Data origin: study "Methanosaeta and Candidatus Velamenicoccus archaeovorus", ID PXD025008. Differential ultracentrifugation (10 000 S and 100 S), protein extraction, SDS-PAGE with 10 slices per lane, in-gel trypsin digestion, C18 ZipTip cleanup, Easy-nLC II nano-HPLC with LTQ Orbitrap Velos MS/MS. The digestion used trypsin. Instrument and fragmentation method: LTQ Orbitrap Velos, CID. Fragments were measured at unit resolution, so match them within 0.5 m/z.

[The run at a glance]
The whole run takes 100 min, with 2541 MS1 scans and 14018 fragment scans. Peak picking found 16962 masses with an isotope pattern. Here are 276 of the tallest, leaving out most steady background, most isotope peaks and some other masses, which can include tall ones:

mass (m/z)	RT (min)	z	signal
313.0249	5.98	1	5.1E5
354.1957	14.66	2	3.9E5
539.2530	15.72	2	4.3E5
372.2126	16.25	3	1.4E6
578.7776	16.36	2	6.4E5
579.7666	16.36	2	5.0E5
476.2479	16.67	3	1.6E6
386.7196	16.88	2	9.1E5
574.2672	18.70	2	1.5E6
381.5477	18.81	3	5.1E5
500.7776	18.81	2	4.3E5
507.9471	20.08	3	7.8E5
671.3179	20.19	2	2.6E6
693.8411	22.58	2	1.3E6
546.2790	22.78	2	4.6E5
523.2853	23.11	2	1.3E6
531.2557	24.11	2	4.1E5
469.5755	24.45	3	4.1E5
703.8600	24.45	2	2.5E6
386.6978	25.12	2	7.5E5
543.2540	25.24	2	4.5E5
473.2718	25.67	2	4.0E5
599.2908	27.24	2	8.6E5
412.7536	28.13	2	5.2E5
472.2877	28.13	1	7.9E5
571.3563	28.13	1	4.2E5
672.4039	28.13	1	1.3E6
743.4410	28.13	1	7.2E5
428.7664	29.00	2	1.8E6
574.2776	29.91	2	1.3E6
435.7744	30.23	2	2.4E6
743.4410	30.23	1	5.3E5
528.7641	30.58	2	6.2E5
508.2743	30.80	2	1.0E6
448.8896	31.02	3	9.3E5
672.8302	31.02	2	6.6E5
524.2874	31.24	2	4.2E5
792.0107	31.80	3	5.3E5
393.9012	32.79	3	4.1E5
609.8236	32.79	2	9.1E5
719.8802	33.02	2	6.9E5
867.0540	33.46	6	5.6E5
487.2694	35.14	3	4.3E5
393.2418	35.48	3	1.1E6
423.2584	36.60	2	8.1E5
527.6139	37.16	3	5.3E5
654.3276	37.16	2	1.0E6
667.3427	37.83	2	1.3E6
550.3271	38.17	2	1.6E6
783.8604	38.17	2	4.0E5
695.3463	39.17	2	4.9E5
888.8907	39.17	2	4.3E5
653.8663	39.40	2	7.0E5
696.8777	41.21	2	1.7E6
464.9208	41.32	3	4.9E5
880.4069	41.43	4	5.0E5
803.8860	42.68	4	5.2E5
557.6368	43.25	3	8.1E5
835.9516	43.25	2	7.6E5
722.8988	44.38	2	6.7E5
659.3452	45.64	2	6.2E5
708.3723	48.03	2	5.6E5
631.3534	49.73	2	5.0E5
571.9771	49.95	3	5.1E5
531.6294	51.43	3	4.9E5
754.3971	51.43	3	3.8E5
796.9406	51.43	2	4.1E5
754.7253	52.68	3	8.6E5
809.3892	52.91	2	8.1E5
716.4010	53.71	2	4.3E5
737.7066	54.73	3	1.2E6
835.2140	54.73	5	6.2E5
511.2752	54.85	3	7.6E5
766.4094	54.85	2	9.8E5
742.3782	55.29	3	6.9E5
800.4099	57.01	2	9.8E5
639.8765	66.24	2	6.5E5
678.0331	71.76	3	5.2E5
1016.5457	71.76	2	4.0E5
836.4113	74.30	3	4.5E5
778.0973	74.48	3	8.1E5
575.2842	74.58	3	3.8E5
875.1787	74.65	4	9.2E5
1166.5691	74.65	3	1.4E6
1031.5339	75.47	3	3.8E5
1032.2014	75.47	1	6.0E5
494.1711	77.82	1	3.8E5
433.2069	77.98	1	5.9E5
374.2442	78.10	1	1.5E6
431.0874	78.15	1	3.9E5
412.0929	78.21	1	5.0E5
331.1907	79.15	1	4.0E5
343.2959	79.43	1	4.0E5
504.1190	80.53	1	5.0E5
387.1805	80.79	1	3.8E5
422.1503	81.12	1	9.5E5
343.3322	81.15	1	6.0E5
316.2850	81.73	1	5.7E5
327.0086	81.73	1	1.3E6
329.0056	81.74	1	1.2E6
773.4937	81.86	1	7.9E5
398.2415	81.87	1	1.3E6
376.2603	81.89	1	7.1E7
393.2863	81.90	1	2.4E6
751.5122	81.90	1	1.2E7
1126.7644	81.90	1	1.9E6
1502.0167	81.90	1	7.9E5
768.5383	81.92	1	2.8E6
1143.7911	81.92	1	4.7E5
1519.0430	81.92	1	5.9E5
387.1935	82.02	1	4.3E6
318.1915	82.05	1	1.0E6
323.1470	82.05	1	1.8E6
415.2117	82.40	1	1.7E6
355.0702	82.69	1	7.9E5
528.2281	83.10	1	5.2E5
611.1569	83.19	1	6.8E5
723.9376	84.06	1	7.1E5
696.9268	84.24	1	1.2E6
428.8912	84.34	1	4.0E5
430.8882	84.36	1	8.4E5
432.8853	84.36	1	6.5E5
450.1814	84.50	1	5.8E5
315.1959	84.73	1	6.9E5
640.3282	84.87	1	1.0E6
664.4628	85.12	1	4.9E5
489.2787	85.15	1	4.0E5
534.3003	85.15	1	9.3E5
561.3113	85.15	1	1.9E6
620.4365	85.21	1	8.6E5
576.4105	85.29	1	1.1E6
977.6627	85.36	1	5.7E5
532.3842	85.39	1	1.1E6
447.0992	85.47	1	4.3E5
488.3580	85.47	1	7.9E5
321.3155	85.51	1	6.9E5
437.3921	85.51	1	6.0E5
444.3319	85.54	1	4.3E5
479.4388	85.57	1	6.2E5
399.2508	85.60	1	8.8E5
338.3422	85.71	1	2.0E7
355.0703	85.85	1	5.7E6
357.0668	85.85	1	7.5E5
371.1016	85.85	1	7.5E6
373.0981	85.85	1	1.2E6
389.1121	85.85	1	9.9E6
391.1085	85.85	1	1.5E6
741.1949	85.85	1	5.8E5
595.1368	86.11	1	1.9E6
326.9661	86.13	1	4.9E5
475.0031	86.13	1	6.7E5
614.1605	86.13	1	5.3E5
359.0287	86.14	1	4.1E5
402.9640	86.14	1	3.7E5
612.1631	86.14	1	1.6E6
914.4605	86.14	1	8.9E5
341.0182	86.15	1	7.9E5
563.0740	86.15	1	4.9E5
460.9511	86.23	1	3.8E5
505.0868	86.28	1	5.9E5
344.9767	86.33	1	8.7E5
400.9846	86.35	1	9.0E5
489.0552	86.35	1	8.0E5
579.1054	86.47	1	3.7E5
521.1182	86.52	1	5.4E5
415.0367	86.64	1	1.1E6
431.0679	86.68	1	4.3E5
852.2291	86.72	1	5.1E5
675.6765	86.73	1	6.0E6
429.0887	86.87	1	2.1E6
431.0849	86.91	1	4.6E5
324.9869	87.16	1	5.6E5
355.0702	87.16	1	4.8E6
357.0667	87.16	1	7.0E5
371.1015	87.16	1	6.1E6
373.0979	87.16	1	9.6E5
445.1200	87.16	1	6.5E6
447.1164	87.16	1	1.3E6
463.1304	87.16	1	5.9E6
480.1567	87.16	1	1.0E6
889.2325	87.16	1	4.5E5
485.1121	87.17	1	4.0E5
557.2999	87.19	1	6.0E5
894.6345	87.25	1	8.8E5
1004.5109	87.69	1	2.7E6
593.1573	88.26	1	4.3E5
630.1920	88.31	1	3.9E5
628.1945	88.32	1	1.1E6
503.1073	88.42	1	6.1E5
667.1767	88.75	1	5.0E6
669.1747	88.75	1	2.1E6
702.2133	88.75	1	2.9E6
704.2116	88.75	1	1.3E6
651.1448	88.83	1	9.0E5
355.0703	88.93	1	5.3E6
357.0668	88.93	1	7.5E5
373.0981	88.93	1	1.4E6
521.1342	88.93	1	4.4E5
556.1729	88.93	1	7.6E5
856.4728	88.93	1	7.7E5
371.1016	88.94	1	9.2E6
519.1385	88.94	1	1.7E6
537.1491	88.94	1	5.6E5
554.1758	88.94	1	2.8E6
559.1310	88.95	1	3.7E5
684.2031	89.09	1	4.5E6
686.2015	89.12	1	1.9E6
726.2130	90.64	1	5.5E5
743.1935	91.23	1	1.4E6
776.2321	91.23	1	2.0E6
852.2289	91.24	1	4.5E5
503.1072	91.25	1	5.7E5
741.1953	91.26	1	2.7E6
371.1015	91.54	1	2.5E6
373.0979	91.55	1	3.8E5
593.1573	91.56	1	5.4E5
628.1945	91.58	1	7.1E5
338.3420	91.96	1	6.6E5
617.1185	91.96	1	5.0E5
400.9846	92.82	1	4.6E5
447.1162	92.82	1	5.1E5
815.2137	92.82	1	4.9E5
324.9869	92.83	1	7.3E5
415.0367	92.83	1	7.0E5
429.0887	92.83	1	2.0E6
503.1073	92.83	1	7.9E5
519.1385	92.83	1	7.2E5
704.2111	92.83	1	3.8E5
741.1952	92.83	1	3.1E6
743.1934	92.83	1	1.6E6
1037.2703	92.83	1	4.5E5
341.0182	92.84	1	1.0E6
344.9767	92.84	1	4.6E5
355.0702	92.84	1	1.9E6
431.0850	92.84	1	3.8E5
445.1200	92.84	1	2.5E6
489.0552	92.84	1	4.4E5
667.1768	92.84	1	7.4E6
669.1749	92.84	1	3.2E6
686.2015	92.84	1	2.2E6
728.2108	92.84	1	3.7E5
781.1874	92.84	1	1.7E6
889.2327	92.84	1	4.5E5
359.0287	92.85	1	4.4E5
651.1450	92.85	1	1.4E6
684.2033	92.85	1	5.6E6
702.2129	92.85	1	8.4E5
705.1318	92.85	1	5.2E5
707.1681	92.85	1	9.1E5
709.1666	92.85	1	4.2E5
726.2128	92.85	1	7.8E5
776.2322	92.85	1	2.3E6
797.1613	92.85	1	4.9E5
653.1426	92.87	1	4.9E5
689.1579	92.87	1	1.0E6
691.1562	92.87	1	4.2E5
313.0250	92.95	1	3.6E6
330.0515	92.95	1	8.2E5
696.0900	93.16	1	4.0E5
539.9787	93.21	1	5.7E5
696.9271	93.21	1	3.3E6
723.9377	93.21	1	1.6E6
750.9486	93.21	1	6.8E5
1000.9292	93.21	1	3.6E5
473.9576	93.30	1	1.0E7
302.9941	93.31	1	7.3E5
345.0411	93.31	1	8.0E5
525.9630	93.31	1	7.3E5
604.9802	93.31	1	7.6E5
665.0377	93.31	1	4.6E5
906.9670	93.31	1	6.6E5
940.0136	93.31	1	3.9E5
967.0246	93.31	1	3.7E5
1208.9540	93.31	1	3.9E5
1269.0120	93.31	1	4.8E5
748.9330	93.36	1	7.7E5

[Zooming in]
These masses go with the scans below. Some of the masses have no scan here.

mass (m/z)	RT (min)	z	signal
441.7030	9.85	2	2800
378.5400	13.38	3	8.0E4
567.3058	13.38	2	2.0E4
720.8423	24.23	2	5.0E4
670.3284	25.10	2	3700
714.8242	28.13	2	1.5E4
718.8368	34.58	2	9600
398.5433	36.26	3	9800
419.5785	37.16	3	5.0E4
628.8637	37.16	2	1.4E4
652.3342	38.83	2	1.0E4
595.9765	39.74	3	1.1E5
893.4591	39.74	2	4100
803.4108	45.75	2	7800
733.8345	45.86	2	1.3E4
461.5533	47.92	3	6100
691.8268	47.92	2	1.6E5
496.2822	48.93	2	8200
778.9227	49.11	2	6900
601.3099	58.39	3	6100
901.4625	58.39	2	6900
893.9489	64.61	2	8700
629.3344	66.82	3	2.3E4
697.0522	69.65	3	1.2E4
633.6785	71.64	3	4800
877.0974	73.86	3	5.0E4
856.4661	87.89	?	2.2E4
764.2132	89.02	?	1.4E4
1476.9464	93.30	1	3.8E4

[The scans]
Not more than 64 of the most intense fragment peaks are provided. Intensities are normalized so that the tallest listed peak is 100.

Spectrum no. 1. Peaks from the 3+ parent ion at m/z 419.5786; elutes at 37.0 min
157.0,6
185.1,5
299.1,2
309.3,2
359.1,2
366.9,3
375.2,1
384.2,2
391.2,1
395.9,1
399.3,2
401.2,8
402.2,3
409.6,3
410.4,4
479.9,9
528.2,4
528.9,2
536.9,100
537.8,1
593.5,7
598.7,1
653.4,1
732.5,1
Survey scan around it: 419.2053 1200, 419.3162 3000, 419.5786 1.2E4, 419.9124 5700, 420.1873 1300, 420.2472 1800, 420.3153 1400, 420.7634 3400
Peak labels: 157.0 = a2 | 185.1 = b2 | 366.9 = y6^2 | 384.2 = a4 | 479.9 = y8^2 | 536.9 = y9^2 | 593.5 = y10^2
Hits: {"ALNLIDNDLKK": "near certain"}

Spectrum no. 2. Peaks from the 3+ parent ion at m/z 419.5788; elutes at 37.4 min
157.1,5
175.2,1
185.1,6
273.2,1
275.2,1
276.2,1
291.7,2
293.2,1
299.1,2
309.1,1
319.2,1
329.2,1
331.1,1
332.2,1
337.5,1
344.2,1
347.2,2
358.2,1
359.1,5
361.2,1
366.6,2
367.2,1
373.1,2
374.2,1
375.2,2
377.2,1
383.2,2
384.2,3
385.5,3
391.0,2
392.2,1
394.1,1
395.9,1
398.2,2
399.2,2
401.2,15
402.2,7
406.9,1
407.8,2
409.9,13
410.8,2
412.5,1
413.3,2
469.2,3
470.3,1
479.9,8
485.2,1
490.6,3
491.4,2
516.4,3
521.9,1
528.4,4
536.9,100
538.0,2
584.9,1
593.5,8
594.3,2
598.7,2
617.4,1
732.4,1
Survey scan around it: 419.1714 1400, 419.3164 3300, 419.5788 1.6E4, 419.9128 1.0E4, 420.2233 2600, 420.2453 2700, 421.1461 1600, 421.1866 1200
Same precursor as scan 1 and at about the same time. Shared peaks include that scan's b2, y8^2, y9^2 and y10^2.
Peak labels: 157.1 = a2 | 185.1 = b2 | 479.9 = y8^2 | 536.9 = y9^2 | 593.5 = y10^2
Hits: {"ALNLIDNDLKK": "near certain"}

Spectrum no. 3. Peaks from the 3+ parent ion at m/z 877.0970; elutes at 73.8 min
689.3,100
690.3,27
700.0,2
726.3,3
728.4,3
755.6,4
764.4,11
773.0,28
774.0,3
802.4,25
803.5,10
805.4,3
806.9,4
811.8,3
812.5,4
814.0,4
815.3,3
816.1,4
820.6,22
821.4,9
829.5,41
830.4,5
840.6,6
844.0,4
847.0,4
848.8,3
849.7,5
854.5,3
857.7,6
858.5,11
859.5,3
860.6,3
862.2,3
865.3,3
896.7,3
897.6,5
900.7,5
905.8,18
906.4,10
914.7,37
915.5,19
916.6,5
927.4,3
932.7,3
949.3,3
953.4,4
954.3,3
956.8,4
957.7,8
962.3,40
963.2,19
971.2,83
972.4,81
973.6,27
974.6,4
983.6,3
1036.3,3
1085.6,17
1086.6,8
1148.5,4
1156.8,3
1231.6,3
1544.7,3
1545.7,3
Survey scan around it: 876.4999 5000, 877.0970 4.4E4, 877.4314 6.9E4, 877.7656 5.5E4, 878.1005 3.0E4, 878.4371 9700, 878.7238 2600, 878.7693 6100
Peak labels: 689.3 = y7 | 690.3 = y7 M+1 | 700.0 = y14^2 | 726.3 = b6 | 773.0 = b13^2 | 802.4 = y8 | 803.5 = y8 M+1 | 829.5 = b14^2 | 854.5 = b7 | 897.6 = y9-H2O | 914.7 = b16^2 | 915.5 = y9 | 916.6 = y9 M+1 | 971.2 = b17^2 | 1085.6 = y11 | 1086.6 = y11 M+1 | 1156.8 = y12 | 1231.6 = b10 | 1544.7 = b13 | 1545.7 = y15
Hits: {"GNYDEFKETFNQAIGLIPASDTAK": "near certain"}

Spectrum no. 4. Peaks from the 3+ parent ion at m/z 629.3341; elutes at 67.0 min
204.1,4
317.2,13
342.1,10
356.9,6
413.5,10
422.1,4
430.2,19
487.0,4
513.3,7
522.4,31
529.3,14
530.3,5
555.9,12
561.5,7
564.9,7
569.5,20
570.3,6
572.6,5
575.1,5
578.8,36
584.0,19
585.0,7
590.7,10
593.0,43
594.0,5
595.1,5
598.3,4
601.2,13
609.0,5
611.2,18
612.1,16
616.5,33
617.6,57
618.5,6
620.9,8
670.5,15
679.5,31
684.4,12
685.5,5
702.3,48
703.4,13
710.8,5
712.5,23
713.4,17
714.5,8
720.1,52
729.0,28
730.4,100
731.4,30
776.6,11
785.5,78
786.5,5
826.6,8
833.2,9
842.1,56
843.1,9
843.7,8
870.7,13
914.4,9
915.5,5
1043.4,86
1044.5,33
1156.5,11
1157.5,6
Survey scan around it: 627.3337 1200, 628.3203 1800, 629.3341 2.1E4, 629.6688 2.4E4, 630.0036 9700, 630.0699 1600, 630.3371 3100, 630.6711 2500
Peak labels: 204.1 = y2 | 317.2 = y3 | 430.2 = y4 | 487.0 = y9^2 | 522.4 = b10^2 | 529.3 = y5 | 530.3 = b5 | 578.8 = b11^2 | 584.0 = y11-H2O^2 | 593.0 = y11^2 | 598.3 = y6-H2O | 601.2 = b6 | 616.5 = y6 | 670.5 = b13-H2O^2 or y13-NH3^2 | 679.5 = b13^2 | 684.4 = b7-H2O | 685.5 = b7-H2O M+1 | 702.3 = b7 | 703.4 = b7 M+1 | 712.5 = y7-H2O | 720.1 = b14-H2O^2 | 729.0 = b14^2 | 730.4 = y7 | 731.4 = y7 M+1 | 776.6 = b15-H2O^2 | 785.5 = b15^2 | 826.6 = y8-NH3 | 842.1 = b16^2 | 870.7 = b17^2 | 914.4 = b9 | 915.5 = b9 M+1 | 1043.4 = b10 | 1044.5 = b10 M+1 | 1156.5 = b11 | 1157.5 = b11 M+1
Hits: {"VPGEFATPDEINSVILGK": "near certain"}

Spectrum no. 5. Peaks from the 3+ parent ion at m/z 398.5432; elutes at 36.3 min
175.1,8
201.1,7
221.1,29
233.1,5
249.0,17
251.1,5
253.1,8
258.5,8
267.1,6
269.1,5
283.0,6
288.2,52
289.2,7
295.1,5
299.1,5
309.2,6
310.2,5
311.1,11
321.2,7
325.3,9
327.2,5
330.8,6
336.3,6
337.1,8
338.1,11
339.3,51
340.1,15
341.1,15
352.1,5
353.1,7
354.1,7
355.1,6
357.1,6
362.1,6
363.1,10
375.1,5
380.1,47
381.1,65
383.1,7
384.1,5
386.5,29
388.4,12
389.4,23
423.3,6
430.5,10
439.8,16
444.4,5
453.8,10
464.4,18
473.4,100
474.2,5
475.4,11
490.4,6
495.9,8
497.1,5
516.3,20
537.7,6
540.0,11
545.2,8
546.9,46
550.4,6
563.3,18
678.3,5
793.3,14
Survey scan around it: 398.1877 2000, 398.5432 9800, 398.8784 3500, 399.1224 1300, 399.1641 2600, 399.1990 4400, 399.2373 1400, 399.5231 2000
Peak labels: 175.1 = y1 | 221.1 = a2 | 249.0 = b2 | 288.2 = y2 | 388.4 = b7-H2O^2 | 453.8 = b8^2 | 473.4 = y8^2 | 516.3 = y4 | 546.9 = y9^2 | 563.3 = b5 | 678.3 = b6 | 793.3 = b7
Hits: {"TFKDADDLIR": "near certain"}

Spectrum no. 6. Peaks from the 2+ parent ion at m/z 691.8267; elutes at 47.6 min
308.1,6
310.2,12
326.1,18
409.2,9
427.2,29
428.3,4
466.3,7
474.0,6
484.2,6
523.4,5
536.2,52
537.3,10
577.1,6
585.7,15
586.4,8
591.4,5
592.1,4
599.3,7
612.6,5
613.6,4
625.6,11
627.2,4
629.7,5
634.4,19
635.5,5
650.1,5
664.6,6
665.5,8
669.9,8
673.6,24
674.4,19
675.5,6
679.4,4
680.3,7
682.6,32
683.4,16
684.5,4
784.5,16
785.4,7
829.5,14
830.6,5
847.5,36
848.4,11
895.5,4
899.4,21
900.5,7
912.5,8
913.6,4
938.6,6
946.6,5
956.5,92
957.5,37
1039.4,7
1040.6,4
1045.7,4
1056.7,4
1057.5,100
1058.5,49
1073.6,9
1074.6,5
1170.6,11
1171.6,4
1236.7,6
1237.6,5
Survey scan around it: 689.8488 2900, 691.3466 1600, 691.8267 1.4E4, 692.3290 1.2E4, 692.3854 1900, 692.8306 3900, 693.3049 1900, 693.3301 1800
Peak labels: 308.1 = b3-H2O | 310.2 = y2 | 326.1 = b3 | 409.2 = b4-H2O | 427.2 = b4 | 428.3 = b4 M+1 | 466.3 = b5-H2O | 484.2 = b5 | 536.2 = y4 | 537.3 = y4 M+1 | 585.7 = y10^2 | 599.3 = b6 | 634.4 = y11^2 | 682.6 = p-H2O^2 | 784.5 = y6 | 785.4 = y6 M+1 | 829.5 = b8-H2O | 830.6 = b8-H2O M+1 | 847.5 = b8 | 848.4 = b8 M+1 | 899.4 = y7 | 900.5 = y7 M+1 | 956.5 = y8 | 957.5 = y8 M+1 | 1039.4 = y9-H2O | 1057.5 = y9 | 1058.5 = y9 M+1 | 1073.6 = b10 | 1074.6 = b10 M+1 | 1170.6 = y10 | 1171.6 = y10 M+1
Hits: {"DPITGDTFPEYK": "near certain"}

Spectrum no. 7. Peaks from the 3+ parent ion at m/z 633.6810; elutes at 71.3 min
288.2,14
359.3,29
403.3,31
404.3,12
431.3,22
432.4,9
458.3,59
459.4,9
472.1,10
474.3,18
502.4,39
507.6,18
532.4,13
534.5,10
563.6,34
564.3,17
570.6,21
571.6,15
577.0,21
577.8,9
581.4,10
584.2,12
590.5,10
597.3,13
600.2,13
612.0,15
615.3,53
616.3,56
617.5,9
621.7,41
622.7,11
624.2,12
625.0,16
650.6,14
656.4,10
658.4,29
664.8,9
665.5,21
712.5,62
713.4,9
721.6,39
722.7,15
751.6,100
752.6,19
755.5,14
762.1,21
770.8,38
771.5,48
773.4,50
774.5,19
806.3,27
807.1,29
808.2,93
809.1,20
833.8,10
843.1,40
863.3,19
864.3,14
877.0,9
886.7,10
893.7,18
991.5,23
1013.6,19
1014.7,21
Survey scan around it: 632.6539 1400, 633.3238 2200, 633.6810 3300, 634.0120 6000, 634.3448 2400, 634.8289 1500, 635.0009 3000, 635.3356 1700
Peak labels: 288.2 = y2 | 359.3 = y3 | 458.3 = y4 | 459.4 = y4 M+1 | 563.6 = b11^2 | 621.7 = b12^2 or y11^2 | 650.6 = y12^2 | 658.4 = y6 | 664.8 = b13^2 | 712.5 = b14-H2O^2 | 721.6 = b14^2 | 770.8 = b15^2 | 773.4 = y7 | 774.5 = y7 M+1 | 843.1 = y16^2 | 863.3 = b17^2 | 886.7 = y8 | 1013.6 = b10 | 1014.7 = y9
Hits: {"TLAENAGLDQIDSLVALR": "very likely"}

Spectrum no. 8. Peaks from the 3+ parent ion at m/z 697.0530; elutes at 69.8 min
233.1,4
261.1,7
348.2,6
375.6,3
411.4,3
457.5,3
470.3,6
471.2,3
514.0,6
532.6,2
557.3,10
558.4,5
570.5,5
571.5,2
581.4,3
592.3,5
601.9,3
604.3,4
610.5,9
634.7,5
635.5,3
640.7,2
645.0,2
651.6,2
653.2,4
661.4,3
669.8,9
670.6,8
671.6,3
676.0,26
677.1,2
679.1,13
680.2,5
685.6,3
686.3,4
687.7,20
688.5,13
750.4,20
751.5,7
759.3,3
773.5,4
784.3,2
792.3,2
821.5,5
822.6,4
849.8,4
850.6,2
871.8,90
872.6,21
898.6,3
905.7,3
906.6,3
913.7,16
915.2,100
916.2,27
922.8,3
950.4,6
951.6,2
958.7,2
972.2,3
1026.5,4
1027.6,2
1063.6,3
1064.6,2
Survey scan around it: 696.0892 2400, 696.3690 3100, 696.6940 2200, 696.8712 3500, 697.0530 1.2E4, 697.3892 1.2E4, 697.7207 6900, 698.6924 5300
Peak labels: 233.1 = a2 | 261.1 = b2 | 348.2 = b3 | 610.5 = y16^3 | 686.3 = b6 | 750.4 = y6 | 751.5 = y6 M+1 | 821.5 = y7 | 871.8 = y15^2 | 913.7 = b8 | 915.2 = y16^2 | 950.4 = y8 | 951.6 = y8 M+1 | 1026.5 = b9 | 1027.6 = b9 M+1 | 1063.6 = y9 | 1064.6 = y9 M+1
Hits: {"M[Oxidation]ISPQINLLLEAPELVHR": "near certain"}

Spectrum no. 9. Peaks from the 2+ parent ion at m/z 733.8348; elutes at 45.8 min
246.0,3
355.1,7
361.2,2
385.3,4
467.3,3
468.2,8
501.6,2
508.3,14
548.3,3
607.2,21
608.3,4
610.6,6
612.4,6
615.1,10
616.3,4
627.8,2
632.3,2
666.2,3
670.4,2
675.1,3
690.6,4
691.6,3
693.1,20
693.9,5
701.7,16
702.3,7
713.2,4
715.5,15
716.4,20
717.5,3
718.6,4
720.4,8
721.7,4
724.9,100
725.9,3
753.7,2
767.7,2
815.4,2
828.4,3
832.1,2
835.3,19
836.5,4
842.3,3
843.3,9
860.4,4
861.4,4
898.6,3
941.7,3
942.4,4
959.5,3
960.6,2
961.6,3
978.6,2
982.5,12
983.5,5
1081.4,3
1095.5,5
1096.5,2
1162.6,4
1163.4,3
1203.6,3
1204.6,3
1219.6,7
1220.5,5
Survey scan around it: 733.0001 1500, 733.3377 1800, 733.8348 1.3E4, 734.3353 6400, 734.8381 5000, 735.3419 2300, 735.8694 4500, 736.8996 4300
Peak labels: 355.1 = b3-NH3 | 361.2 = y3 | 467.3 = b4-H2O | 468.2 = b4-NH3 | 508.3 = y4 | 548.3 = y9^2 | 607.2 = y5 | 608.3 = y5 M+1 | 615.1 = b5-NH3 | 632.3 = b5 | 702.3 = y6-H2O | 720.4 = y6 | 724.9 = p-H2O^2 | 835.3 = y7 | 836.5 = y7 M+1 | 842.3 = b7-H2O | 843.3 = b7-NH3 | 860.4 = b7 | 942.4 = b8-NH3 | 959.5 = b8 | 960.6 = b8 M+1 | 982.5 = y8 | 983.5 = y8 M+1 | 1095.5 = y9 | 1096.5 = y9 M+1 | 1203.6 = b10-H2O | 1204.6 = b10-NH3
Hits: {"QDQLM[Oxidation]DIVM[Oxidation]DAR": "near certain"}

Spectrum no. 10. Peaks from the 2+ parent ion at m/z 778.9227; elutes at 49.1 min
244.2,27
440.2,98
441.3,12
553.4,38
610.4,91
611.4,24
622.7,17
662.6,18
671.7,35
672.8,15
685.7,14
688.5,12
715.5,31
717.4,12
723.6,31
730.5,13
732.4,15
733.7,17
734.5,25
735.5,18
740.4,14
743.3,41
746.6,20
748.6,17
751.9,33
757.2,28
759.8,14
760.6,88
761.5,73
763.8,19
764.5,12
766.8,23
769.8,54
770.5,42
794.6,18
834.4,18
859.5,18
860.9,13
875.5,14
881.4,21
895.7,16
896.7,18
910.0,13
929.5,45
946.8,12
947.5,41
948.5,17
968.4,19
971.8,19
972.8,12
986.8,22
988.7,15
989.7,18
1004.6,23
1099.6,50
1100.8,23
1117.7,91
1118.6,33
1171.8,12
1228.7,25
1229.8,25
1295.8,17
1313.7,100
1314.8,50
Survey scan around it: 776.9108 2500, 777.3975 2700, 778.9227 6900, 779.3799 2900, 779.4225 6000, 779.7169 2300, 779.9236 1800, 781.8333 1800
Peak labels: 244.2 = y2 | 440.2 = y4 | 441.3 = y4 M+1 | 553.4 = y5 | 610.4 = y6 | 611.4 = y6 M+1 | 671.7 = y13^2 | 723.6 = y7 | 769.8 = p-H2O^2 | 794.6 = y8 | 834.4 = b9 | 895.7 = y9 | 929.5 = b10-H2O | 947.5 = b10 | 948.5 = b10 M+1 | 1004.6 = b11 | 1099.6 = b12-H2O | 1100.8 = b12-H2O M+1 | 1117.7 = b12 | 1118.6 = b12 M+1 | 1171.8 = y11 | 1228.7 = y12 | 1295.8 = b14-H2O | 1313.7 = b14 | 1314.8 = b14 M+1
Hits: {"GASLGEM[Oxidation]TAIGLPVPK": "near certain"}

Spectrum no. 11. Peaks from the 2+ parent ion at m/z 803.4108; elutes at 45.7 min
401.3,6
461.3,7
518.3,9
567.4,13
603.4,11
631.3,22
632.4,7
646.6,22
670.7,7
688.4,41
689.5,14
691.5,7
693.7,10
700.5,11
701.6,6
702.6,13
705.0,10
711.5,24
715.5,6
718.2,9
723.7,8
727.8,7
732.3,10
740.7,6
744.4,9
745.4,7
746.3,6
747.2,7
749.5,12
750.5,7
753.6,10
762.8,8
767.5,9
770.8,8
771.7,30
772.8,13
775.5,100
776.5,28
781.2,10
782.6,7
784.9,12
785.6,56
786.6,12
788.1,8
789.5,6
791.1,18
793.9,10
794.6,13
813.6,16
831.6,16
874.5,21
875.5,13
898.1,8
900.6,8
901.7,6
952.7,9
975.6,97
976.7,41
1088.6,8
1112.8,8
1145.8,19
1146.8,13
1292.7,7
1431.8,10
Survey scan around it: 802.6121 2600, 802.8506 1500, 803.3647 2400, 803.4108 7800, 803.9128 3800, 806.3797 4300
Peak labels: 461.3 = b4 | 518.3 = b5 | 603.4 = a6 | 631.3 = y5 or b6 | 688.4 = y6 | 689.5 = y6 M+1 | 711.5 = y13^2 | 715.5 = b7-NH3 | 732.3 = b7 | 747.2 = y14^2 | 775.5 = y7 | 776.5 = y7 M+1 | 794.6 = p-H2O^2 | 813.6 = b8-H2O | 831.6 = b8 | 874.5 = y8 | 875.5 = y8 M+1 | 900.6 = b9-H2O | 975.6 = y9 | 976.7 = y9 M+1 | 1088.6 = y10 | 1145.8 = y11 | 1146.8 = y11 M+1 | 1292.7 = y12 | 1431.8 = b14
Hits: {"LAEM[Oxidation]GITVSGDELVR": "near certain"}

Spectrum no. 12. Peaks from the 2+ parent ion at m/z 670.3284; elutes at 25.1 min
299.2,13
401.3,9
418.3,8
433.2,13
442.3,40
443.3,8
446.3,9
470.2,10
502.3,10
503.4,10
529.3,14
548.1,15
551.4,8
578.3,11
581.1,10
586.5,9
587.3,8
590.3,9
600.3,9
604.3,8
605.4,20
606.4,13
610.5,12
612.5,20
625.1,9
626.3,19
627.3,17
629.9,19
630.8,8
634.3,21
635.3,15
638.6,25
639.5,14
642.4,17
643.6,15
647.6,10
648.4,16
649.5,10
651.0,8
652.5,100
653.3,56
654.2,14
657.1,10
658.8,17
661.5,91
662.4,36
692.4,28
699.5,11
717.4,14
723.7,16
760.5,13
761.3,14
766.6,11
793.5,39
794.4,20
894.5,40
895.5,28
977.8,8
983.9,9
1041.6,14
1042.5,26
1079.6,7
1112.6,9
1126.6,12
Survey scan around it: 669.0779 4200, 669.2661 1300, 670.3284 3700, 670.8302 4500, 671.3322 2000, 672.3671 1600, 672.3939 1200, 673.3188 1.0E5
Peak labels: no assignments
Hits: no reliable match

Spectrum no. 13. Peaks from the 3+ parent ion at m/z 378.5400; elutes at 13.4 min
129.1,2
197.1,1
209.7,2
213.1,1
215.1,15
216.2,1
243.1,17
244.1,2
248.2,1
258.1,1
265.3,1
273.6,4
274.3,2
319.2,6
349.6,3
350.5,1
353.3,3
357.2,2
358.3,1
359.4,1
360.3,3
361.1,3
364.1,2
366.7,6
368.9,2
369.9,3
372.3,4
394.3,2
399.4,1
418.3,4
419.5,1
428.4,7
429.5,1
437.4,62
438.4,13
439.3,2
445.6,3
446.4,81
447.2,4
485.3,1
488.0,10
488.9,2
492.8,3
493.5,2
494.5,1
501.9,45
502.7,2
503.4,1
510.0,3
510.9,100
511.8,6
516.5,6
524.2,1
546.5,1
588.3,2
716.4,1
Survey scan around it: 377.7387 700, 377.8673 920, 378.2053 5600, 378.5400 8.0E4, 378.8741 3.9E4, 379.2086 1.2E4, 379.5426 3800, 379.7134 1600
Peak labels: 209.7 = y4^2 | 215.1 = a2 | 243.1 = b2 | 273.6 = y5^2 | 319.2 = y3 | 372.3 = b3 | 418.3 = y4 | 437.4 = y8-H2O^2 | 446.4 = y8^2 | 501.9 = y9-H2O^2 | 510.9 = y9^2
Hits: {"LEETDKVATK": "near certain"}

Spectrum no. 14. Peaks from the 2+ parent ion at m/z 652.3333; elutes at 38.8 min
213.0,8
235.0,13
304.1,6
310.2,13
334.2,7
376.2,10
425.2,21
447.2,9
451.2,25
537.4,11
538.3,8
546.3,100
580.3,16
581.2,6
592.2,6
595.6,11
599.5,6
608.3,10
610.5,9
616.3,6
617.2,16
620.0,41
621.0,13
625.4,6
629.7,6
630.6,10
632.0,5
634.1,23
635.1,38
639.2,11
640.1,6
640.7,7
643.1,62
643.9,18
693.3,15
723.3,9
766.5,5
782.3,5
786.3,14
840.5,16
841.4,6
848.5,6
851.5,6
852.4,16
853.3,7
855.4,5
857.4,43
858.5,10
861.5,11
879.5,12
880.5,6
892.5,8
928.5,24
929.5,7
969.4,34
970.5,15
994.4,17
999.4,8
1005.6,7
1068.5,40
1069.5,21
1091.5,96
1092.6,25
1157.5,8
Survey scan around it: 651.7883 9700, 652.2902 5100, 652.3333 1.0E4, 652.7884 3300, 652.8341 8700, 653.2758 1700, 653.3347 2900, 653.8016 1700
Peak labels: 213.0 = b2 | 310.2 = y2 | 376.2 = b3 | 425.2 = y3 | 447.2 = b4 | 537.4 = y9-H2O^2 | 538.3 = y4 | 546.3 = y9^2 | 639.2 = y5 | 640.1 = y5 M+1 | 643.1 = p-H2O^2 | 766.5 = b7 | 786.3 = y6 | 851.5 = a8 | 857.4 = y7 | 858.5 = y7 M+1 | 861.5 = b8-H2O | 879.5 = b8 | 880.5 = b8 M+1 | 928.5 = y8 | 929.5 = y8 M+1 | 994.4 = b9 | 1091.5 = y9 | 1092.6 = y9 M+1 | 1157.5 = b10
Hits: {"LVYAAM[Oxidation]TIDYK": "near certain"}

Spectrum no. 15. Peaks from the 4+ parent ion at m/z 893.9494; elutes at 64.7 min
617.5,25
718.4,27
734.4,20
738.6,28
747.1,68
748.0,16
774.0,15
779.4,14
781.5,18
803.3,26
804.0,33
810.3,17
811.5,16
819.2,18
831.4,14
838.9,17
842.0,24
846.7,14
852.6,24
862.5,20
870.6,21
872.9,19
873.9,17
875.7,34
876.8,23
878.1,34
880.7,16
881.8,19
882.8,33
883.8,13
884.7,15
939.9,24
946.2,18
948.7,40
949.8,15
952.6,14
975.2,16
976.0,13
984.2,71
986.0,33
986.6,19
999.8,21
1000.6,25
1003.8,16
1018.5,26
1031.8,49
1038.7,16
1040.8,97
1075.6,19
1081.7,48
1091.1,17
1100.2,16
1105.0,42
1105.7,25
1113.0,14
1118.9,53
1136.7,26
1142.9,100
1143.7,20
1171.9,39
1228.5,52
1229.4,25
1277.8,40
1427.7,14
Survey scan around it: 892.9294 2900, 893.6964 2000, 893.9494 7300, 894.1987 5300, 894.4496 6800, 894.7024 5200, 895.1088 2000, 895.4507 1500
Peak labels: 617.5 = y6 | 718.4 = y7 | 747.1 = b14^2 | 779.4 = b7 | 803.3 = b15^2 | 838.9 = b16^2 | 946.2 = b18^2 | 948.7 = y19^2 | 984.2 = y20^2 | 986.0 = b29^3 | 1003.8 = b19^2 | 1018.5 = y10 | 1040.8 = y21^2 | 1105.0 = b33^3 | 1118.9 = y33^3 | 1142.9 = b34^3 | 1171.9 = b23^2 | 1228.5 = b24^2 | 1277.8 = b25^2 | 1427.7 = b28^2
Hits: {"AM[Oxidation]QDLGFEKGDANVLALTDAGHAIVDGQTSQAAIK with an M+1 precursor": "near certain"}

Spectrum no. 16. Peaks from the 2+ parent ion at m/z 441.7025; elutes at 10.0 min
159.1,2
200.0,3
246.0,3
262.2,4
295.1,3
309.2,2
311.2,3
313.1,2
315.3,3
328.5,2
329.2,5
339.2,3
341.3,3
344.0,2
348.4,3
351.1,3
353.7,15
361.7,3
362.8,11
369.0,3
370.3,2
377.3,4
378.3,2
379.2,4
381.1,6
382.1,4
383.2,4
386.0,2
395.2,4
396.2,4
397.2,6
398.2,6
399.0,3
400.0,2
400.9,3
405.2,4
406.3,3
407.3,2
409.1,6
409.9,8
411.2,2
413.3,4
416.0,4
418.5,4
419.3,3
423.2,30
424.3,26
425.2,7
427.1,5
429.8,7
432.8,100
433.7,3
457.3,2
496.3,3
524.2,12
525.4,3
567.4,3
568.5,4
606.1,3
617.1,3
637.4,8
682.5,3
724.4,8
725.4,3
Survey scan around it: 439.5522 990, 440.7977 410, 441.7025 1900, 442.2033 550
Peak labels: 159.1 = b2 | 246.0 = b3 | 262.2 = y2 | 341.3 = b4-H2O | 353.7 = y6-H2O^2 | 362.8 = y6^2 | 409.1 = y3 | 432.8 = p-H2O^2 | 524.2 = y4 | 525.4 = y4 M+1 | 637.4 = y5 | 724.4 = y6 | 725.4 = y6 M+1
Hits: {"TGSLDM[Oxidation]SR": "near certain"}

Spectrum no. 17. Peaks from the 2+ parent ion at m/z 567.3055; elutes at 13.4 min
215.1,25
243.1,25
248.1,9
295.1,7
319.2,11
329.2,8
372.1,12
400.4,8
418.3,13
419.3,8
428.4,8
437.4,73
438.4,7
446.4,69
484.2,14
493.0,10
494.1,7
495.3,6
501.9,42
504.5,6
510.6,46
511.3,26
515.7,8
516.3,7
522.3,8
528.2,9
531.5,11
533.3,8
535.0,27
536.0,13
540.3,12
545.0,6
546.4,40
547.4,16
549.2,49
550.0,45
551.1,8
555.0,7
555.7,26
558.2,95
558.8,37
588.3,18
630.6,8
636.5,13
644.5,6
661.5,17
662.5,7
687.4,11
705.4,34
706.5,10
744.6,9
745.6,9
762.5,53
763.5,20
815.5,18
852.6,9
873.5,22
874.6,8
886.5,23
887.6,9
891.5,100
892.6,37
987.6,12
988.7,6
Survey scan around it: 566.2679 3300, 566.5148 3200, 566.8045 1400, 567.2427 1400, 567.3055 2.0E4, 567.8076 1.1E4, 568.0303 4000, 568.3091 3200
Same neutral mass as scan 13, in a different charge state and at about the same time. Recurring here: scan 13's b2, b3, y3, y4 and y8^2.
Peak labels: 215.1 = a2 | 243.1 = b2 | 248.1 = y2 | 319.2 = y3 | 372.1 = b3 | 418.3 = y4 | 446.4 = y8^2 | 546.4 = y5 | 547.4 = y5 M+1 | 558.2 = p-H2O^2 | 588.3 = b5 | 644.5 = y6-NH3 | 661.5 = y6 | 662.5 = y6 M+1 | 762.5 = y7 | 763.5 = y7 M+1 | 815.5 = b7 | 873.5 = y8-H2O | 874.6 = y8-H2O M+1 | 886.5 = b8 | 887.6 = b8 M+1 | 891.5 = y8 | 892.6 = y8 M+1 | 987.6 = b9 | 988.7 = b9 M+1
Hits: {"LEETDKVATK": "near certain"}

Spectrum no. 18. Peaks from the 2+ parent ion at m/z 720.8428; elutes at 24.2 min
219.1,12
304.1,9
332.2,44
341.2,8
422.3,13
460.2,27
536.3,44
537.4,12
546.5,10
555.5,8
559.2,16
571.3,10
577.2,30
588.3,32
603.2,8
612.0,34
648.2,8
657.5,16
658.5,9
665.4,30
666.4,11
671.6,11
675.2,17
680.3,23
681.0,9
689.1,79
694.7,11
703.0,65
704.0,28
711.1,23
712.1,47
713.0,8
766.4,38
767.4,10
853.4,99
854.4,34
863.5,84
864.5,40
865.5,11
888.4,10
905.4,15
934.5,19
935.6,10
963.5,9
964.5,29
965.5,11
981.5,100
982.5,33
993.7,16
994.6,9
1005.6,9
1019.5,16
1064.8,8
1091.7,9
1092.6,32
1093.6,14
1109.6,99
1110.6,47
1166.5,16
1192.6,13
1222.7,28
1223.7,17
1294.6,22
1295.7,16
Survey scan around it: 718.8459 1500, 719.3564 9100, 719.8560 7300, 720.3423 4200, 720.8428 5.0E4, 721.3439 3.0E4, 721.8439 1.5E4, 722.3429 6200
Peak labels: 219.1 = b2 | 332.2 = b3 | 422.3 = y3 | 460.2 = b4 | 536.3 = y4 | 537.4 = y4 M+1 | 555.5 = y9^2 | 571.3 = b5-NH3 | 588.3 = b5 | 612.0 = y10^2 | 665.4 = y5 | 666.4 = y5 M+1 | 675.2 = b6 | 712.1 = p-H2O^2 | 766.4 = y6 | 767.4 = y6 M+1 | 853.4 = y7 | 854.4 = y7 M+1 | 888.4 = b8-NH3 | 905.4 = b8 | 963.5 = y8-H2O | 964.5 = y8-NH3 | 965.5 = y8-NH3 M+1 | 981.5 = y8 | 982.5 = y8 M+1 | 1019.5 = b9 | 1092.6 = y9-NH3 | 1093.6 = y9-NH3 M+1 | 1109.6 = y9 | 1110.6 = y9 M+1 | 1166.5 = b10 | 1222.7 = y10 | 1223.7 = y10 M+1 | 1294.6 = b11 | 1295.7 = b11 M+1
Hits: {"M[Oxidation]ALQQSTENFQK": "near certain"}

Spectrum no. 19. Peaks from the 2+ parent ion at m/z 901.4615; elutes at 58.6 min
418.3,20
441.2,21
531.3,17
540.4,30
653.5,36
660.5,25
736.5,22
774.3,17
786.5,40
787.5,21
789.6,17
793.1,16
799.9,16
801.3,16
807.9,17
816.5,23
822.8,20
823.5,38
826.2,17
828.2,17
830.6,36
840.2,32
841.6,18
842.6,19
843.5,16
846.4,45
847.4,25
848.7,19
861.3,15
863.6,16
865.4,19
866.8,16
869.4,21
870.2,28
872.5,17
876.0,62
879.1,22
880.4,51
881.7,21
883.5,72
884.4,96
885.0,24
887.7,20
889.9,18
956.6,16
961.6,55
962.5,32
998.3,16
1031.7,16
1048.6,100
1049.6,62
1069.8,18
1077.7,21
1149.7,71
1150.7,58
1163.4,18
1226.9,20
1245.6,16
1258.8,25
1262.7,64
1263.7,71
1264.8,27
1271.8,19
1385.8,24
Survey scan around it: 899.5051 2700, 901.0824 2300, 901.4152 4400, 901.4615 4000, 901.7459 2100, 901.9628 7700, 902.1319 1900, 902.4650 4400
Peak labels: 418.3 = y3 | 531.3 = y4 | 540.4 = b5 | 653.5 = b6 | 660.5 = y5 | 736.5 = b7-H2O | 789.6 = y6 | 841.6 = b8 | 846.4 = y7 | 847.4 = y7 M+1 | 956.6 = b9 | 961.6 = y8 | 962.5 = y8 M+1 | 1048.6 = y9 | 1049.6 = y9 M+1 | 1149.7 = y10 | 1150.7 = y10 M+1 | 1262.7 = y11 | 1271.8 = b12
Hits: {"LVDLVLTSDGEELENR": "near certain"}

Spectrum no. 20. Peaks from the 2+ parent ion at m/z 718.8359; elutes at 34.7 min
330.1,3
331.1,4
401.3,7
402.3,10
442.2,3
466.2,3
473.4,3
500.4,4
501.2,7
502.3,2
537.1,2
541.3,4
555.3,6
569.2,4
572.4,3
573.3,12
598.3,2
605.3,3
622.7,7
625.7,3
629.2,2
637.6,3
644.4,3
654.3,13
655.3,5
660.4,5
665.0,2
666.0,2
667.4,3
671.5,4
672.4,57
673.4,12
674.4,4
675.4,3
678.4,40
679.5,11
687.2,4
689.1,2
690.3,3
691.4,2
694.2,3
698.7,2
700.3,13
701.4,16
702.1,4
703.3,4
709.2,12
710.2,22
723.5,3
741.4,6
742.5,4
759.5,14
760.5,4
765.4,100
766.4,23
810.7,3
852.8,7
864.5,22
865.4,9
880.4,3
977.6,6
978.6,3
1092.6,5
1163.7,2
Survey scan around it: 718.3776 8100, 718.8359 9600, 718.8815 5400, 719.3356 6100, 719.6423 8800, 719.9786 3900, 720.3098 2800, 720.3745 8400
Peak labels: 442.2 = b5-H2O | 466.2 = y3 | 555.3 = b6-H2O | 573.3 = b6 | 644.4 = a7 | 654.3 = b7-H2O | 655.3 = b7-H2O M+1 | 660.4 = y5-H2O | 672.4 = b7 | 673.4 = b7 M+1 | 678.4 = y5 | 679.5 = y5 M+1 | 710.2 = p-H2O^2 | 741.4 = b8-H2O | 759.5 = b8 | 760.5 = b8 M+1 | 765.4 = y6 | 766.4 = y6 M+1 | 864.5 = y7 | 865.4 = y7 M+1 | 977.6 = y8 | 978.6 = y8 M+1 | 1092.6 = y9 | 1163.7 = y10
Hits: {"GSEADLVSPDYQR": "near certain"}

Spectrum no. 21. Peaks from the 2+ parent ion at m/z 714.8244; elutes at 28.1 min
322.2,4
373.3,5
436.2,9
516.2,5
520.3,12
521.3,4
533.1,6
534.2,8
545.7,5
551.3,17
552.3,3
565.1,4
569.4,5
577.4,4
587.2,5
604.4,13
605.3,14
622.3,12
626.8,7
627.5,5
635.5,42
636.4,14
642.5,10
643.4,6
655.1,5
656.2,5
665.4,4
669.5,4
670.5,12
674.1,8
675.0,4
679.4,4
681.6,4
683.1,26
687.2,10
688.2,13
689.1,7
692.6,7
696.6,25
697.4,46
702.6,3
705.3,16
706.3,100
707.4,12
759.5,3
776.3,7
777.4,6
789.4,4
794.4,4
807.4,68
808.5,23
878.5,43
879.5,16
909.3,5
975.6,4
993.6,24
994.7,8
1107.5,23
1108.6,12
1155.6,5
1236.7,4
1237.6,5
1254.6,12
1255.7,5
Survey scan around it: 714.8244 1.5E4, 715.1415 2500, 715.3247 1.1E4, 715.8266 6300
Peak labels: 322.2 = b3 | 373.3 = y3 | 436.2 = b4 | 520.3 = y4 | 521.3 = y4 M+1 | 534.2 = b5-NH3 | 551.3 = b5 | 552.3 = b5 M+1 | 604.4 = b6-H2O | 605.3 = b6-NH3 | 622.3 = b6 | 635.5 = y5 | 636.4 = y5 M+1 | 705.3 = b7-H2O | 776.3 = b8-H2O | 789.4 = y7-H2O | 794.4 = b8 | 807.4 = y7 | 808.5 = y7 M+1 | 878.5 = y8 | 879.5 = y8 M+1 | 909.3 = b9 | 975.6 = y9-H2O | 993.6 = y9 | 994.7 = y9 M+1 | 1107.5 = y10 | 1108.6 = y10 M+1 | 1155.6 = b11 | 1236.7 = b12-H2O | 1237.6 = b12-NH3 | 1254.6 = b12 | 1255.7 = b12 M+1
Hits: {"TGYNDATADM[Oxidation]VVR": "near certain"}

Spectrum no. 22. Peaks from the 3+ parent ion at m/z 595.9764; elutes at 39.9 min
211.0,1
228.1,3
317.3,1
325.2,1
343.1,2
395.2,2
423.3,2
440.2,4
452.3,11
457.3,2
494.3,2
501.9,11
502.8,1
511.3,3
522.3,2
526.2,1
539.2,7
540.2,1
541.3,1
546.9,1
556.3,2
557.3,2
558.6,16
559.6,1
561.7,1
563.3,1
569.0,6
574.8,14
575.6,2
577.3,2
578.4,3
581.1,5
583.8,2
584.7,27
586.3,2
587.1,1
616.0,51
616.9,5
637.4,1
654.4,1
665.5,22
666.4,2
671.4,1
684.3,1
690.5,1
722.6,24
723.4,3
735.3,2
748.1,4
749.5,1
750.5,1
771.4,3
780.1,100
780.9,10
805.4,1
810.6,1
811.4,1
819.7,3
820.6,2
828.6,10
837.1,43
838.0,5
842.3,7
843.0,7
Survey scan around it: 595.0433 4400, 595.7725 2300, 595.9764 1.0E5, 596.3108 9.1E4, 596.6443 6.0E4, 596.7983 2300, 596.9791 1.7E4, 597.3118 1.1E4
Peak labels: 228.1 = b2 | 440.2 = b4-NH3 | 452.3 = y8^2 | 501.9 = y9^2 | 539.2 = b5-NH3 | 540.2 = b5-NH3 M+1 | 556.3 = b5 | 558.6 = y10^2 or y15^3 | 616.0 = y11^2 | 665.5 = y12^2 | 722.6 = y13^2 | 735.3 = b13^2 | 780.1 = y14^2 | 837.1 = y15^2
Hits: {"LNDNVDIVGM[Oxidation]RPEIGK": "near certain"}

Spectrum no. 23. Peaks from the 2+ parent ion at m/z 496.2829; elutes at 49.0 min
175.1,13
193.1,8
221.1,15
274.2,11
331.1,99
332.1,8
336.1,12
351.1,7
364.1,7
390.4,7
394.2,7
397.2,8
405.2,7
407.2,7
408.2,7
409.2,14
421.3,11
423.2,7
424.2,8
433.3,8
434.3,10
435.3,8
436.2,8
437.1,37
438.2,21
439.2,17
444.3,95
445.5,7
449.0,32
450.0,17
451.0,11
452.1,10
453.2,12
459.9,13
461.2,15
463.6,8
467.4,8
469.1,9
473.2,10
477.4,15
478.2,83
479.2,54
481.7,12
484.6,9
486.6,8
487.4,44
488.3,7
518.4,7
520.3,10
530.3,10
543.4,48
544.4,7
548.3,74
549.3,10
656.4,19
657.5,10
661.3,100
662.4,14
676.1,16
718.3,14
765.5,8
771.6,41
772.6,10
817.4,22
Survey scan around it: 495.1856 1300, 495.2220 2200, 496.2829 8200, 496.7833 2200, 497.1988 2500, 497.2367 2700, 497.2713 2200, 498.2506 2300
Peak labels: 175.1 = y1 | 193.1 = a2 | 221.1 = b2 | 274.2 = y2 | 331.1 = y3 | 336.1 = b3 | 444.3 = y4 | 449.0 = b4 | 487.4 = p-H2O^2 | 530.3 = b5-H2O | 543.4 = y5 | 544.4 = y5 M+1 | 548.3 = b5 | 549.3 = b5 M+1 | 656.4 = y6 | 657.5 = y6 M+1 | 661.3 = b6 | 662.4 = b6 M+1 | 718.3 = b7 | 771.6 = y7 | 772.6 = y7 M+1 | 817.4 = b8
Hits: {"GYDLVLGVR": "near certain"}

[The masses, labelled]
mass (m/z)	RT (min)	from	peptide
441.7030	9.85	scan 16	TGSLDM[Oxidation]SR
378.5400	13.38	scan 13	LEETDKVATK
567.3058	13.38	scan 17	LEETDKVATK
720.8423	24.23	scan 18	M[Oxidation]ALQQSTENFQK
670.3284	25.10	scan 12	unassigned
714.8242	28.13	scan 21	TGYNDATADM[Oxidation]VVR
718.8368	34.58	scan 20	GSEADLVSPDYQR
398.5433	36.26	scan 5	TFKDADDLIR
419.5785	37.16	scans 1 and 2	ALNLIDNDLKK
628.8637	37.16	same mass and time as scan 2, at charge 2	ALNLIDNDLKK
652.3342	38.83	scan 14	LVYAAM[Oxidation]TIDYK
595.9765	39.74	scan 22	LNDNVDIVGM[Oxidation]RPEIGK
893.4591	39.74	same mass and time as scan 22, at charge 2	LNDNVDIVGM[Oxidation]RPEIGK
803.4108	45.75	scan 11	LAEM[Oxidation]GITVSGDELVR
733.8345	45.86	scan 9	QDQLM[Oxidation]DIVM[Oxidation]DAR
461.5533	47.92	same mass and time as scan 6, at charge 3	DPITGDTFPEYK
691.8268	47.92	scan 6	DPITGDTFPEYK
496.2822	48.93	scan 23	GYDLVLGVR
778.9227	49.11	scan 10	GASLGEM[Oxidation]TAIGLPVPK
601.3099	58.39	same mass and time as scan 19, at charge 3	LVDLVLTSDGEELENR
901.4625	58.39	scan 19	LVDLVLTSDGEELENR
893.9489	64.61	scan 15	AM[Oxidation]QDLGFEKGDANVLALTDAGHAIVDGQTSQAAIK with an M+1 precursor
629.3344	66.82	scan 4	VPGEFATPDEINSVILGK
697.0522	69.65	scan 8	M[Oxidation]ISPQINLLLEAPELVHR
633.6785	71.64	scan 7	TLAENAGLDQIDSLVALR
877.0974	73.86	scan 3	GNYDEFKETFNQAIGLIPASDTAK
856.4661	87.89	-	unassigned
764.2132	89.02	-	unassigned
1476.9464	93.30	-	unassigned